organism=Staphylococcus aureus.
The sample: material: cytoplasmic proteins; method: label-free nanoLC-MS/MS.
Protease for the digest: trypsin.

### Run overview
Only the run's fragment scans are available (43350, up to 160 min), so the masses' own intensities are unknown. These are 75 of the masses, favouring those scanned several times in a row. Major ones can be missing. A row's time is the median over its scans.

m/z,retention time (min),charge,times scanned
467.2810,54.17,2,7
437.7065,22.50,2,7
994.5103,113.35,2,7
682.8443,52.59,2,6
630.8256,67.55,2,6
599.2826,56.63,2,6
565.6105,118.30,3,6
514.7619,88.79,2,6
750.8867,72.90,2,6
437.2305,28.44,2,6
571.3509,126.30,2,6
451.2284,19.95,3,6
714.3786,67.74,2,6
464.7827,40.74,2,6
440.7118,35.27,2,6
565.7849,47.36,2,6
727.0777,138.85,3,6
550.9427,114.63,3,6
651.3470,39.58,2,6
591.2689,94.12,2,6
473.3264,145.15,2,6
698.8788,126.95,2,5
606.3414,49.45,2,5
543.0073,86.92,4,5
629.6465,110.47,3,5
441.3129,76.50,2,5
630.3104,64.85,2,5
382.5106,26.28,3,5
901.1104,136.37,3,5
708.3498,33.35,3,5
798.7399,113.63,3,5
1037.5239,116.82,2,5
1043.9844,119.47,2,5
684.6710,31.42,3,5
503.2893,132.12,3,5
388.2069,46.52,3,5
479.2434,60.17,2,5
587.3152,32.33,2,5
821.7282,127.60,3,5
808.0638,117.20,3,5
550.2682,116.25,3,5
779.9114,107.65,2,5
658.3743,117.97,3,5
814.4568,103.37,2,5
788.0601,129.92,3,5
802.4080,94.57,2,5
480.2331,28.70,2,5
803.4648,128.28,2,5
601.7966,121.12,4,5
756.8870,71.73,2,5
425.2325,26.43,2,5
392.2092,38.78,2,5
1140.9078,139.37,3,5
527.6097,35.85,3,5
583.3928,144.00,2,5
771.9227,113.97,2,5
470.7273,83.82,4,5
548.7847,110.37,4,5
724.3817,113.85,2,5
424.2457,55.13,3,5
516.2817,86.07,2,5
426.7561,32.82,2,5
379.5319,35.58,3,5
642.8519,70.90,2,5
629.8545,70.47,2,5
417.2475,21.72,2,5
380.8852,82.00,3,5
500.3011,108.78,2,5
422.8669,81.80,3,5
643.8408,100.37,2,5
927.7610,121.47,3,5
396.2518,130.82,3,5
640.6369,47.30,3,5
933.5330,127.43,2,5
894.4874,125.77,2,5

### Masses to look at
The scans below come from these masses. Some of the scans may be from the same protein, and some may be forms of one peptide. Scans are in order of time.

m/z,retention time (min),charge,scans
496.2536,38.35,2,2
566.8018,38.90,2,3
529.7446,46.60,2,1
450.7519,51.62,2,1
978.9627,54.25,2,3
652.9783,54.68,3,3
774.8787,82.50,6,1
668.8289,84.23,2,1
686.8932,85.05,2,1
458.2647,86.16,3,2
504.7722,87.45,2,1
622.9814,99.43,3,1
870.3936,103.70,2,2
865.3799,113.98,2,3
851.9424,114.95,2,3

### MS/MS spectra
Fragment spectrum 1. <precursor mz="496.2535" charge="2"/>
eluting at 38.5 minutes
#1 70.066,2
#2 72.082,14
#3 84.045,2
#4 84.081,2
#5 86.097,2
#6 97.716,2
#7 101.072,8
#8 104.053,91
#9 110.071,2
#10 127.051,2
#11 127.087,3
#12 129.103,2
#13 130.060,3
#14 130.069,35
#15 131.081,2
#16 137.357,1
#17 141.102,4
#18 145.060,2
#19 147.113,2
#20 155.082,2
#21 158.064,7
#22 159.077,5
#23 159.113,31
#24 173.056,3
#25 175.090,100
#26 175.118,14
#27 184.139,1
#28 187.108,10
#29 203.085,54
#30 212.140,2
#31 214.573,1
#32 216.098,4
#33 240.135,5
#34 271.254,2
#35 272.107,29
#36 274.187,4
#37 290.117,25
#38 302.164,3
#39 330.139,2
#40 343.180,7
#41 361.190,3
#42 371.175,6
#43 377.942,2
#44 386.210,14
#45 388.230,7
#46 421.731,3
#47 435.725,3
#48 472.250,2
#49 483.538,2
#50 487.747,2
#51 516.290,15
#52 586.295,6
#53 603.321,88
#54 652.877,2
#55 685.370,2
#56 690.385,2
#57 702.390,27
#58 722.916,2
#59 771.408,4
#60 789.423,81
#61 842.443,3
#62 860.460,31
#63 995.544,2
What it could be:
#1 MASVSQNVR, probability 0.99
Protein: Alanine--tRNA ligase (alaS, P67010)
Fragment annotation: 72.082 [imm(V)], 84.045 [imm(Q-NH3)], 101.072 [imm(Q)], 104.053 [imm(M)], 131.081 [int(AS-CO)], 159.077 [int(AS)], 159.113 [int(SV-CO)], 175.090 [a2], 175.118 [y1], 187.108 [int(SV)], 203.085 [b2], 216.098 [int(SQ)], 272.107 [b3-H2O], 274.187 [y2], 290.117 [b3], 302.164 [y5++], 330.139 [int(SQN)], 371.175 [b4-H2O], 386.210 [y7-H2O++], 388.230 [y3], 421.731 [y8-H2O++], 516.290 [y4], 586.295 [y5-NH3], 603.321 [y5], 685.370 [y6-NH3], 702.390 [y6], 771.408 [y7-H2O], 789.423 [y7], 842.443 [y8-H2O], 860.460 [y8]

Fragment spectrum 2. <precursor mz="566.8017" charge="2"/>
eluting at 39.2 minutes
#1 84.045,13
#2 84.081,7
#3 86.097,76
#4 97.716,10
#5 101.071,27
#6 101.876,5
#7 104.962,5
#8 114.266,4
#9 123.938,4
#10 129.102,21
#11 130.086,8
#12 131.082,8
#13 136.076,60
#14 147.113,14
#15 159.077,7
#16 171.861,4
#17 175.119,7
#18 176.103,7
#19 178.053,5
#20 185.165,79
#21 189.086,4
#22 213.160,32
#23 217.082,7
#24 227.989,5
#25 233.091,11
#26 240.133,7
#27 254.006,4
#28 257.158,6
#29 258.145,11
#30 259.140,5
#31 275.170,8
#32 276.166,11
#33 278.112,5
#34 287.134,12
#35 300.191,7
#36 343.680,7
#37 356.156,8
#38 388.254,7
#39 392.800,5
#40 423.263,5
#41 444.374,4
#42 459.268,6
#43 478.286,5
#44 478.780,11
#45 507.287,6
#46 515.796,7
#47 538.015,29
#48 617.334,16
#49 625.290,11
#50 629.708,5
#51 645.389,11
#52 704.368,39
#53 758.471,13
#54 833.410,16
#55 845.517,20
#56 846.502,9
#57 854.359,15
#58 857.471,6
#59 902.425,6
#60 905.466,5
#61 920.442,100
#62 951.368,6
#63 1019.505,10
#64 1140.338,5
What it could be:
#1 IVSESGTGAGVR, probability 0.99
Protein: Alanine--tRNA ligase (alaS, P67010)
Fragment annotation: 84.045 [imm(E-H2O)], 86.097 [imm(L/I)], 175.119 [y1], 185.165 [a2], 189.086 [int(SE-CO)], 213.160 [b2], 217.082 [int(SE)], 257.158 [y2-NH3], 300.191 [b3], 343.680 [y8-H2O++], 459.268 [y5], 617.334 [y7], 704.368 [y8], 833.410 [y9], 902.425 [y10-H2O], 920.442 [y10], 1019.505 [y11]
Probable second peptide in the scan: TGQSIEKIQK, charge 2, m/z 566.32; its peaks: 147.113 [y1], 159.077 [b2], 275.170 [y2], 287.134 [b3], 388.254 [y3], 645.389 [y5], 758.471 [y6], 857.471 [b8]

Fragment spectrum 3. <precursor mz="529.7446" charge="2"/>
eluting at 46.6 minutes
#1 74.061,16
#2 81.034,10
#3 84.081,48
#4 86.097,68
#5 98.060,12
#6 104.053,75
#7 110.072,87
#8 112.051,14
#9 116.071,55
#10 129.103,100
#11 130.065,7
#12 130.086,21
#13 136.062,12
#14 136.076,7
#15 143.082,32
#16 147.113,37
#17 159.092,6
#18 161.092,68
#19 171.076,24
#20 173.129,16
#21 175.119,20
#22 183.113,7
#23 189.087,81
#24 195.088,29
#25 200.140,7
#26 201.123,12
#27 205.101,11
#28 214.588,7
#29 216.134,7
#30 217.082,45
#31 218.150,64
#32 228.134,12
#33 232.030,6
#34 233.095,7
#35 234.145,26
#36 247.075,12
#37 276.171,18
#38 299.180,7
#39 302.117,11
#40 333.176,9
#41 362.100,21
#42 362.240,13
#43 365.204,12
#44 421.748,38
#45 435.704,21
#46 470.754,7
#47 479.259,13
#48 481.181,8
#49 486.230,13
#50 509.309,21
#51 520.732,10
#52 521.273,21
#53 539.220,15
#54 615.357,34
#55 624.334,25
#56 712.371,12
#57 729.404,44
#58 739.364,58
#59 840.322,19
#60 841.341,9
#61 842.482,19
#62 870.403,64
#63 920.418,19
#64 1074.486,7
What it could be:
#1 STMDDFKSK, probability 0.99
Protein: Alanine--tRNA ligase (alaS, P67010)
Fragment annotation: 74.061 [imm(T)], 84.081 [imm(K-NH3)], 104.053 [imm(M)], 129.103 [y1-H2O], 130.086 [y1-NH3], 147.113 [y1], 161.092 [a2], 171.076 [b2-H2O], 189.087 [b2], 216.134 [y2-H2O], 234.145 [y2], 302.117 [b3-H2O], 362.100 [int(MDD)], 362.240 [y3], 435.704 [y7++], 486.230 [y8++], 509.309 [y4], 624.334 [y5], 739.364 [y6], 870.403 [y7]

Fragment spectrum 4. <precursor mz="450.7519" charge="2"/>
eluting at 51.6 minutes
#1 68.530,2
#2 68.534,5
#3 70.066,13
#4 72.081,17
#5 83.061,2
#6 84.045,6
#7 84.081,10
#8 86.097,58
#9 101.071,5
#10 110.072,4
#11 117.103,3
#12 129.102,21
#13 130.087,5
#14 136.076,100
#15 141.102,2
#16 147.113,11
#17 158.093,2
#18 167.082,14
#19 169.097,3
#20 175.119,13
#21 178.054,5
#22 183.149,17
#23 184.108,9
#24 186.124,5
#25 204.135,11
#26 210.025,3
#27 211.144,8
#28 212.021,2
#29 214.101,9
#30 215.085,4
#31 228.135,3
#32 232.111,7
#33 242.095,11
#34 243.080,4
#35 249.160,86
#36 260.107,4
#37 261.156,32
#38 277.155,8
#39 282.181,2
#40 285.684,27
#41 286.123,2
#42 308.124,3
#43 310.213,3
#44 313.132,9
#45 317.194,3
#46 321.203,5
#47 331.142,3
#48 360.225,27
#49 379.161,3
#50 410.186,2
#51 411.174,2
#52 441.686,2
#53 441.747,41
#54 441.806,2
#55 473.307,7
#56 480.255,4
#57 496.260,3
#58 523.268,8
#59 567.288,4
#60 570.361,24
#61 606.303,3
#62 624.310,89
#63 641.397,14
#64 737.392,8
What it could be:
#1 QMAPIVGGK, probability 0.99
Protein: Alanine--tRNA ligase (alaS, P67010)
Fragment annotation: 70.066 [imm(P)], 72.081 [imm(V)], 84.045 [imm(Q-NH3)], 84.081 [imm(K-NH3)], 86.097 [imm(L/I)], 101.071 [a1], 129.102 [y1-H2O], 130.087 [y1-NH3], 141.102 [int(AP-CO)], 147.113 [y1], 169.097 [int(AP)], 183.149 [int(PI-CO)], 186.124 [y2-H2O], 204.135 [y2], 211.144 [int(PI)], 232.111 [a2], 242.095 [b2-H2O], 243.080 [b2-NH3], 260.107 [b2], 261.156 [y3], 282.181 [int(API)], 285.684 [y6++], 310.213 [int(PIV)], 313.132 [b3-H2O], 321.203 [y7++], 331.142 [b3], 360.225 [y4], 410.186 [b4-H2O], 411.174 [b4-NH3], 441.747 [precursor-H2O++], 473.307 [y5], 523.268 [b5-H2O], 570.361 [y6], 641.397 [y7]
Probable second peptide in the scan: YIGSYAAR, charge 2, m/z 450.73; its peaks: 175.119 [y1], 277.155 [b2], 317.194 [y3], 480.255 [y4], 567.288 [y5], 624.310 [y6], 737.392 [y7]

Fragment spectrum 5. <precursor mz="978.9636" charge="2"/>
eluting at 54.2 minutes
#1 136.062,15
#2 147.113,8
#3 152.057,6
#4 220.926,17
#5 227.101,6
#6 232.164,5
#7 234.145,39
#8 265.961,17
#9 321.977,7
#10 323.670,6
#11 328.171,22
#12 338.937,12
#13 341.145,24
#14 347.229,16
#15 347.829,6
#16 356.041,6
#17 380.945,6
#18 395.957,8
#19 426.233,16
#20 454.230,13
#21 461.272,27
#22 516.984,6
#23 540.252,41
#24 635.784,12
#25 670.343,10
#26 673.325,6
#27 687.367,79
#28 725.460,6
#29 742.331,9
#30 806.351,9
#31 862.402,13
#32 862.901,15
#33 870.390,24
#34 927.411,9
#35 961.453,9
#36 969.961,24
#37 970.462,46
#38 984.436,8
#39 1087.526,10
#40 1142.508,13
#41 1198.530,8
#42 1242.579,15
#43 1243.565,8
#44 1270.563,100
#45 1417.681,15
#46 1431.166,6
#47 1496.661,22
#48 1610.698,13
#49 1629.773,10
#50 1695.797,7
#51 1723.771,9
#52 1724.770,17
What it could be:
#1 GGGRPDMAQGGGTQPENISK, probability 0.99
Protein: Alanine--tRNA ligase (alaS, P67010)
Fragment annotation: 147.113 [y1], 227.101 [int(PE)], 234.145 [y2], 328.171 [b4], 341.145 [int(PEN)], 347.229 [y3], 454.230 [int(PENI)], 461.272 [y4], 540.252 [b6], 635.784 [b14++], 670.343 [y6-NH3], 687.367 [y6], 742.331 [b8], 862.402 [b18++], 862.901 [b18++ isotope], 870.390 [b9], 927.411 [b10], 969.961 [precursor-H2O++], 970.462 [precursor-NH3++], 984.436 [b11], 1087.526 [y11], 1142.508 [b13], 1270.563 [b14], 1417.681 [y14], 1496.661 [b16], 1610.698 [b17], 1629.773 [y16], 1695.797 [a18], 1723.771 [b18], 1724.770 [b18 isotope]

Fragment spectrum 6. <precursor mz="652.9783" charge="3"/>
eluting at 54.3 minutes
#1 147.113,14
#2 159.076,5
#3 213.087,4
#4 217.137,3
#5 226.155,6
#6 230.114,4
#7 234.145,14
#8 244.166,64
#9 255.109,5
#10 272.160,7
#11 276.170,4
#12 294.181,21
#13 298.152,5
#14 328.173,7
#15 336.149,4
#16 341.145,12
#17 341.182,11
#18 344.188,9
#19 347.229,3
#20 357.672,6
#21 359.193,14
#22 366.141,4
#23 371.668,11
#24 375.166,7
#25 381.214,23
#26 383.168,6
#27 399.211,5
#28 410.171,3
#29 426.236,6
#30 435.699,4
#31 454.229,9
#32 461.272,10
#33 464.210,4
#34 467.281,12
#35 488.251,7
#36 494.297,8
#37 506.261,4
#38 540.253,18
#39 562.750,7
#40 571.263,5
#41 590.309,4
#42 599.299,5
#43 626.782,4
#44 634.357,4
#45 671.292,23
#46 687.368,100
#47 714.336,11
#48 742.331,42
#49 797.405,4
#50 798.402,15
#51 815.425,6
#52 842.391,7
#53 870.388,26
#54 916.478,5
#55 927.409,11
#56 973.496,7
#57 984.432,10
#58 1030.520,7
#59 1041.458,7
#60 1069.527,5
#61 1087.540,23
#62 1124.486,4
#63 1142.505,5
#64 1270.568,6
Same neutral mass as scan 5, in a different charge state and at about the same time. Shared peaks include that scan's b13, b14, y1, y2, y3, y4, y6 and y11.
What it could be:
#1 GGGRPDMAQGGGTQPENISK, probability 0.99
Protein: Alanine--tRNA ligase (alaS, P67010)
Fragment annotation: 147.113 [y1], 159.076 [int(GT)], 213.087 [int(PD)], 230.114 [int(TQ)], 234.145 [y2], 328.173 [b4], 336.149 [b7++], 341.145 [int(PEN)], 344.188 [y6++], 347.229 [y3], 371.668 [b8++], 399.211 [y7-H2O++], 435.699 [b9++], 454.229 [int(PENI)], 461.272 [y4], 464.210 [b10++], 540.253 [b6], 562.750 [b13-H2O++], 590.309 [y5], 599.299 [y12-H2O++], 626.782 [b14-H2O++], 671.292 [b7], 687.368 [y6], 714.336 [a8], 742.331 [b8], 798.402 [y7-NH3], 815.425 [y7], 842.391 [a9], 870.388 [b9], 916.478 [y8], 927.409 [b10], 973.496 [y9], 984.432 [b11], 1030.520 [y10], 1041.458 [b12], 1069.527 [y11-H2O], 1087.540 [y11], 1124.486 [b13-H2O], 1142.505 [b13], 1270.568 [b14]

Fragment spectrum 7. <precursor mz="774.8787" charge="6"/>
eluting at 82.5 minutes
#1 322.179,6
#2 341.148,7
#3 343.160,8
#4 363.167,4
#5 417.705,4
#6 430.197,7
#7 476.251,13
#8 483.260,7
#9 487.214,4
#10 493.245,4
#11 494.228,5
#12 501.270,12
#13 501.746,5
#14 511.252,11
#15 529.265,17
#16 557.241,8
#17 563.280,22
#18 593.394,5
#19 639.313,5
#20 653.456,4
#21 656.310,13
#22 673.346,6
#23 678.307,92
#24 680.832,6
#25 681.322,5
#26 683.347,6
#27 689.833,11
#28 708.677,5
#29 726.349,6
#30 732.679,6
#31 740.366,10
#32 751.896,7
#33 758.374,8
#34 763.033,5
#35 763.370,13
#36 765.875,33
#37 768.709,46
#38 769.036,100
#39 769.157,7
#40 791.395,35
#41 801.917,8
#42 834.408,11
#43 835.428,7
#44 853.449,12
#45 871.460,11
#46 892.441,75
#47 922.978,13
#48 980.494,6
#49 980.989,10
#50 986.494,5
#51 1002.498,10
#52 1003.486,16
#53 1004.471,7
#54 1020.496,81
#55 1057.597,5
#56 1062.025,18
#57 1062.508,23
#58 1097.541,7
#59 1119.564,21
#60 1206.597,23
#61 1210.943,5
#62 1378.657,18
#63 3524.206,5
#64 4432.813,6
What it could be: not identified

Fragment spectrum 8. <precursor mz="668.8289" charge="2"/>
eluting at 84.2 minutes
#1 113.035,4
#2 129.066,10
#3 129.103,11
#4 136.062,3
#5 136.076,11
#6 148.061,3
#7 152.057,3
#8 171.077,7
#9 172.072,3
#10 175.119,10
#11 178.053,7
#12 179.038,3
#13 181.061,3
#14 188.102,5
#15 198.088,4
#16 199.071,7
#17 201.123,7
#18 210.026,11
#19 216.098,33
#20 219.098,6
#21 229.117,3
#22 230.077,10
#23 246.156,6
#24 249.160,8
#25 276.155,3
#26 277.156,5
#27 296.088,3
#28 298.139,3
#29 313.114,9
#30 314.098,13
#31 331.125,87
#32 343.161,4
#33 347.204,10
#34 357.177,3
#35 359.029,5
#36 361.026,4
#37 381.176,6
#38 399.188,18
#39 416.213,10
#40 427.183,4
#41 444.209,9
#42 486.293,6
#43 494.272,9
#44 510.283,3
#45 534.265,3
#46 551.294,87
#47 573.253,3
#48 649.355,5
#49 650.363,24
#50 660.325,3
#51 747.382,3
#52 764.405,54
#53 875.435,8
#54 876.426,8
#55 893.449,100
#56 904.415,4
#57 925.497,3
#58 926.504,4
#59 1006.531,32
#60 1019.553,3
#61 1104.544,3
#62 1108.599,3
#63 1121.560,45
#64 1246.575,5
What it could be:
#1 TNDIENVGFTAR, probability 0.99
Protein: Alanine--tRNA ligase (alaS, P67010)
Fragment annotation: 175.119 [y1], 188.102 [a2], 198.088 [b2-H2O], 199.071 [b2-NH3], 201.123 [int(DI-CO)], 216.098 [b2], 229.117 [int(DI)], 230.077 [int(ND)], 246.156 [y2], 313.114 [b3-H2O], 314.098 [b3-NH3], 331.125 [b3], 343.161 [int(NDI)], 347.204 [y3], 357.177 [int(IEN)], 416.213 [a4], 427.183 [b4-NH3], 444.209 [b4], 494.272 [y4], 534.265 [y5-NH3], 551.294 [y5], 573.253 [b5], 650.363 [y6], 747.382 [y7-NH3], 764.405 [y7], 875.435 [y8-H2O], 876.426 [y8-NH3], 893.449 [y8], 1006.531 [y9], 1121.560 [y10]

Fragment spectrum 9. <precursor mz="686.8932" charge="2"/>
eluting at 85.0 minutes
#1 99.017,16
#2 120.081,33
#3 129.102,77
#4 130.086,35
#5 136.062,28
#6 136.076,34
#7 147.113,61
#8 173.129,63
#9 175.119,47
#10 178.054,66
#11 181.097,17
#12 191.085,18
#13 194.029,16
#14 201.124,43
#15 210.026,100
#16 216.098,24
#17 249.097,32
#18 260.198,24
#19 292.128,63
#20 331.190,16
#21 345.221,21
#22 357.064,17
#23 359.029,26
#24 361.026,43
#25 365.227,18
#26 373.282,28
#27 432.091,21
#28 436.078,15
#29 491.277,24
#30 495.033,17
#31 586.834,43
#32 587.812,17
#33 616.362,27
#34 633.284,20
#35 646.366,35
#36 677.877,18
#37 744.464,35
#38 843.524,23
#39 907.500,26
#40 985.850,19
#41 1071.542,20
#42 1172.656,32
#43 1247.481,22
What it could be:
#1 SLTNNVKAGDLIK, probability 0.99
Protein: Alanine--tRNA ligase (alaS, P67010)
Fragment annotation: 129.102 [y1-H2O], 130.086 [y1-NH3], 147.113 [y1], 173.129 [a2], 201.124 [b2], 260.198 [y2], 373.282 [y3], 586.834 [y11++], 616.362 [y6], 744.464 [y7], 843.524 [y8], 1172.656 [y11]

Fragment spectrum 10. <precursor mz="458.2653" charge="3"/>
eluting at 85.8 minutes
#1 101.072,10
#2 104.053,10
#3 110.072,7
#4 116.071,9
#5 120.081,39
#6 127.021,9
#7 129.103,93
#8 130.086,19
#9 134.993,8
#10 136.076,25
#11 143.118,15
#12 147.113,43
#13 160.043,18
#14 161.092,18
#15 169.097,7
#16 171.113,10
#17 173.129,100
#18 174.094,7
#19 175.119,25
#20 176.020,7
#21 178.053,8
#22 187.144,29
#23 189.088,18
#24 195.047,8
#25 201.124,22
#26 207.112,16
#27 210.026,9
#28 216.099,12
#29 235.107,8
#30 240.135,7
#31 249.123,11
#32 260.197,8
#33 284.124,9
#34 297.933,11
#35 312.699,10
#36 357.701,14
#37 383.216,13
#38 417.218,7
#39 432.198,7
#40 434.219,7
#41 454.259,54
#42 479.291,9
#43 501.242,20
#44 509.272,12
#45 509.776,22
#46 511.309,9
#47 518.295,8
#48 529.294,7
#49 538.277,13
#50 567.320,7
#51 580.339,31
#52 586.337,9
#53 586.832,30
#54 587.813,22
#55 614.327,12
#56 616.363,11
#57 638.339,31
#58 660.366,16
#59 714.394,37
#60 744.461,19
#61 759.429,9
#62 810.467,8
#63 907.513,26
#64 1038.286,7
Same neutral mass as scan 9, at another charge. Recurring here: scan 9's b2, y1, y2, y6, y7 and y11++.
What it could be:
#1 SLTNNVKAGDLIK, probability 0.99
Protein: Alanine--tRNA ligase (alaS, P67010)
Fragment annotation: 129.103 [y1-H2O], 130.086 [y1-NH3], 147.113 [y1], 173.129 [a2], 187.144 [y3++], 201.124 [b2], 260.197 [y2], 479.291 [y9++], 586.832 [y11++], 616.363 [y6], 744.461 [y7]

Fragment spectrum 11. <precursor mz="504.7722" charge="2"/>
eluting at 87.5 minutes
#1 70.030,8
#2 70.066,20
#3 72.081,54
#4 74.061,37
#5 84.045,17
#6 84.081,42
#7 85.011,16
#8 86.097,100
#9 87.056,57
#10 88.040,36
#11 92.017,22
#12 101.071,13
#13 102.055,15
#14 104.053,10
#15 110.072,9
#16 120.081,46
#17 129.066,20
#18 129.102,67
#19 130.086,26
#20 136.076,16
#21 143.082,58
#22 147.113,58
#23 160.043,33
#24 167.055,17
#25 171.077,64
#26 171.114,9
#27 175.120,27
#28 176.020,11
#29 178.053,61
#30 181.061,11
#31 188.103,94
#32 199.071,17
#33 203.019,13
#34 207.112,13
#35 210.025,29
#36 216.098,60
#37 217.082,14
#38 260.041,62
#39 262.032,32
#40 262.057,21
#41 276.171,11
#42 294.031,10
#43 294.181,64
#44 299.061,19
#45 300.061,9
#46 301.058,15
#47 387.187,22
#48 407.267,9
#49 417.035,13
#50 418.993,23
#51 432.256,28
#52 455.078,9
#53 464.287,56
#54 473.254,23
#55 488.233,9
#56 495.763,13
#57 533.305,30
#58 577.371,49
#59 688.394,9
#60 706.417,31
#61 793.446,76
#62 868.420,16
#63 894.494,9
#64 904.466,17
What it could be:
#1 NTSEIGLFK, probability 0.99
Protein: Alanine--tRNA ligase (alaS, P67010)
Fragment annotation: 74.061 [imm(T)], 84.045 [imm(E-H2O)], 84.081 [imm(K-NH3)], 86.097 [imm(L/I)], 87.056 [a1], 102.055 [imm(E)], 120.081 [imm(F)], 129.102 [y1-H2O], 130.086 [y1-NH3], 147.113 [y1], 171.114 [int(IG)], 188.103 [a2], 199.071 [b2-NH3], 216.098 [b2], 217.082 [int(SE)], 276.171 [y2-H2O], 294.181 [y2], 387.187 [int(SEIG)], 407.267 [y3], 464.287 [y4], 495.763 [precursor-H2O++], 577.371 [y5], 706.417 [y6], 793.446 [y7], 894.494 [y8]

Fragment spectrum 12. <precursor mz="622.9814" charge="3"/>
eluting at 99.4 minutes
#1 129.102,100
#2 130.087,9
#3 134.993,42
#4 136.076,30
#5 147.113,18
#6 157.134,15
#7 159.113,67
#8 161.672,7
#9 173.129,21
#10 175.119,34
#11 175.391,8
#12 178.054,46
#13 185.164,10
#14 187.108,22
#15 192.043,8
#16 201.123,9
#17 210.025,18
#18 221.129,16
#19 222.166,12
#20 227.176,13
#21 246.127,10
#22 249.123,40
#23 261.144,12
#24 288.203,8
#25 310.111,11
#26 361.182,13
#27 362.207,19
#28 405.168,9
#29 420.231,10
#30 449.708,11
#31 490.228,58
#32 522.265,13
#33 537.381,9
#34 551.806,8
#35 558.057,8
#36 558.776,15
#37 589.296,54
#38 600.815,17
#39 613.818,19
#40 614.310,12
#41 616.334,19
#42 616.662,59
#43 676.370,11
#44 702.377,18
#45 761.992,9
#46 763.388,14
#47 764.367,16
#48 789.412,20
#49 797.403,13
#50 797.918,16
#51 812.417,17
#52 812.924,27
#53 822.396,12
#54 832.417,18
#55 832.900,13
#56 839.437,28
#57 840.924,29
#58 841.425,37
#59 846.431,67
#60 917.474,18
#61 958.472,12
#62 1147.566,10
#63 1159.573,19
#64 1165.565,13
What it could be:
#1 SVLGDHVNQAGSLVEADR, probability 0.99
Protein: Alanine--tRNA ligase (alaS, P67010)
Fragment annotation: 159.113 [a2], 175.119 [y1], 187.108 [b2], 361.182 [y3], 490.228 [y4], 589.296 [y5], 702.377 [y6], 789.412 [y7], 832.417 [y16-NH3++], 840.924 [y16++], 841.425 [y16++ isotope], 846.431 [y8], 917.474 [y9], 1147.566 [b12-H2O], 1159.573 [y11], 1165.565 [b12]

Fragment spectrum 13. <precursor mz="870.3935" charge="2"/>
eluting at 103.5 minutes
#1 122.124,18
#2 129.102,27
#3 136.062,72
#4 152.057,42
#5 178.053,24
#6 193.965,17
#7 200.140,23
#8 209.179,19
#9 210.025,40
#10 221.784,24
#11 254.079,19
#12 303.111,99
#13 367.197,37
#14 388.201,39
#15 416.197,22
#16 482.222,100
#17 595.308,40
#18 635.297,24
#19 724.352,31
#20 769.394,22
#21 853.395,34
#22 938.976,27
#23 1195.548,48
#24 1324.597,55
What it could be:
#1 MGNIEDQVEEIN[Deamidated]GYK, probability 0.99
Protein: Alanine--tRNA ligase (alaS, P67010)
Fragment annotation: 129.102 [y1-H2O], 303.111 [b3], 367.197 [y3], 388.201 [a4], 416.197 [b4], 482.222 [y4], 595.308 [y5], 724.352 [y6], 853.395 [y7], 1195.548 [y10], 1324.597 [y11]

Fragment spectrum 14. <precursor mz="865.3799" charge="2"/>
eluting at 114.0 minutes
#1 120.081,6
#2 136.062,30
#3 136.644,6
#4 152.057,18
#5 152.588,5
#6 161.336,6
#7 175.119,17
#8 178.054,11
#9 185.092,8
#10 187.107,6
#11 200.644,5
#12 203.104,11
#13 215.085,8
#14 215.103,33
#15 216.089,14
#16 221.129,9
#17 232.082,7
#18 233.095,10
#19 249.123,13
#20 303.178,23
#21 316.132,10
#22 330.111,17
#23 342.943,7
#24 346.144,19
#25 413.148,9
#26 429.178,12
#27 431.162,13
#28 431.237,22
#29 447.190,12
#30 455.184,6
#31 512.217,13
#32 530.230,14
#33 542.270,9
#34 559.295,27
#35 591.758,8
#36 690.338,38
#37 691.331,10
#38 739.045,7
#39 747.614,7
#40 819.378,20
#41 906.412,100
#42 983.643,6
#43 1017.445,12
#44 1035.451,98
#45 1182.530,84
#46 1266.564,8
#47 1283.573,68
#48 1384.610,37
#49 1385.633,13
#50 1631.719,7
What it could be:
#1 VDMTTFESEMQQQR, probability 0.99
Protein: Alanine--tRNA ligase (alaS, P67010)
Fragment annotation: 120.081 [imm(F)], 175.119 [y1], 185.092 [int(TT-H2O)], 187.107 [a2], 203.104 [int(TT)], 215.085 [int(MT-H2O)], 215.103 [b2], 221.129 [int(TF-CO)], 233.095 [int(MT)], 249.123 [int(TF)], 303.178 [y2], 346.144 [b3], 429.178 [b4-H2O], 431.237 [y3], 447.190 [b4], 530.230 [b5-H2O], 542.270 [y4-NH3], 559.295 [y4], 591.758 [y9++], 690.338 [y5], 819.378 [y6], 906.412 [y7], 1017.445 [y8-H2O], 1035.451 [y8], 1182.530 [y9], 1283.573 [y10], 1384.610 [y11]

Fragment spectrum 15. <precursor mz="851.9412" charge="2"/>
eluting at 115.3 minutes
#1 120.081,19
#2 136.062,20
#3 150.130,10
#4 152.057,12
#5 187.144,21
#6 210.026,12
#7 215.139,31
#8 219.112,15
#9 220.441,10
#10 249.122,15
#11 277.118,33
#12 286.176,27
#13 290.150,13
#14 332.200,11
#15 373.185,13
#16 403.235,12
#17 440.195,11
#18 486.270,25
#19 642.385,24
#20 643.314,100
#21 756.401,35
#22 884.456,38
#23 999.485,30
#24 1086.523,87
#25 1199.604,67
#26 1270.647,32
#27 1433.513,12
What it could be:
#1 TIAFAISDGALPANEGR, probability 0.99
Protein: Alanine--tRNA ligase (alaS, P67010)
Fragment annotation: 120.081 [imm(F)], 187.144 [a2], 215.139 [b2], 219.112 [int(AF)], 286.176 [b3], 290.150 [int(AFA)], 332.200 [int(IAF)], 403.235 [int(IAFA)], 486.270 [b5-H2O], 643.314 [y6], 756.401 [y7], 884.456 [y9], 999.485 [y10], 1086.523 [y11], 1199.604 [y12], 1270.647 [y13]

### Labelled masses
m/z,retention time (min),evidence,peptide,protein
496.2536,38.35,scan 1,MASVSQNVR,alaS
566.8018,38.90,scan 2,IVSESGTGAGVR,alaS
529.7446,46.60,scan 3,STMDDFKSK,alaS
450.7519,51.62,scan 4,QMAPIVGGK,alaS
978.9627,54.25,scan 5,GGGRPDMAQGGGTQPENISK,alaS
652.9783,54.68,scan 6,GGGRPDMAQGGGTQPENISK,alaS
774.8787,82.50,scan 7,unknown,-
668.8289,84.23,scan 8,TNDIENVGFTAR,alaS
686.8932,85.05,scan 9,SLTNNVKAGDLIK,alaS
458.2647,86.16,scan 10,SLTNNVKAGDLIK,alaS
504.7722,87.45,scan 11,NTSEIGLFK,alaS
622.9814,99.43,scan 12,SVLGDHVNQAGSLVEADR,alaS
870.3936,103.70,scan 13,MGNIEDQVEEIN[Deamidated]GYK,alaS
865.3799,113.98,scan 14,VDMTTFESEMQQQR,alaS
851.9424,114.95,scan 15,TIAFAISDGALPANEGR,alaS

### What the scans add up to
- Scans 1, 2, 3, 4, 5, 6, 8, 9, 10, 11, 12, 13, 14 and 15: 12 peptides of Alanine--tRNA ligase (alaS, P67010). These scans cover residues 72-83, 234-242, 284-300, 416-429, 577-594, 674-694, 760-774, 790-798 and 823-864 of its 876 residues.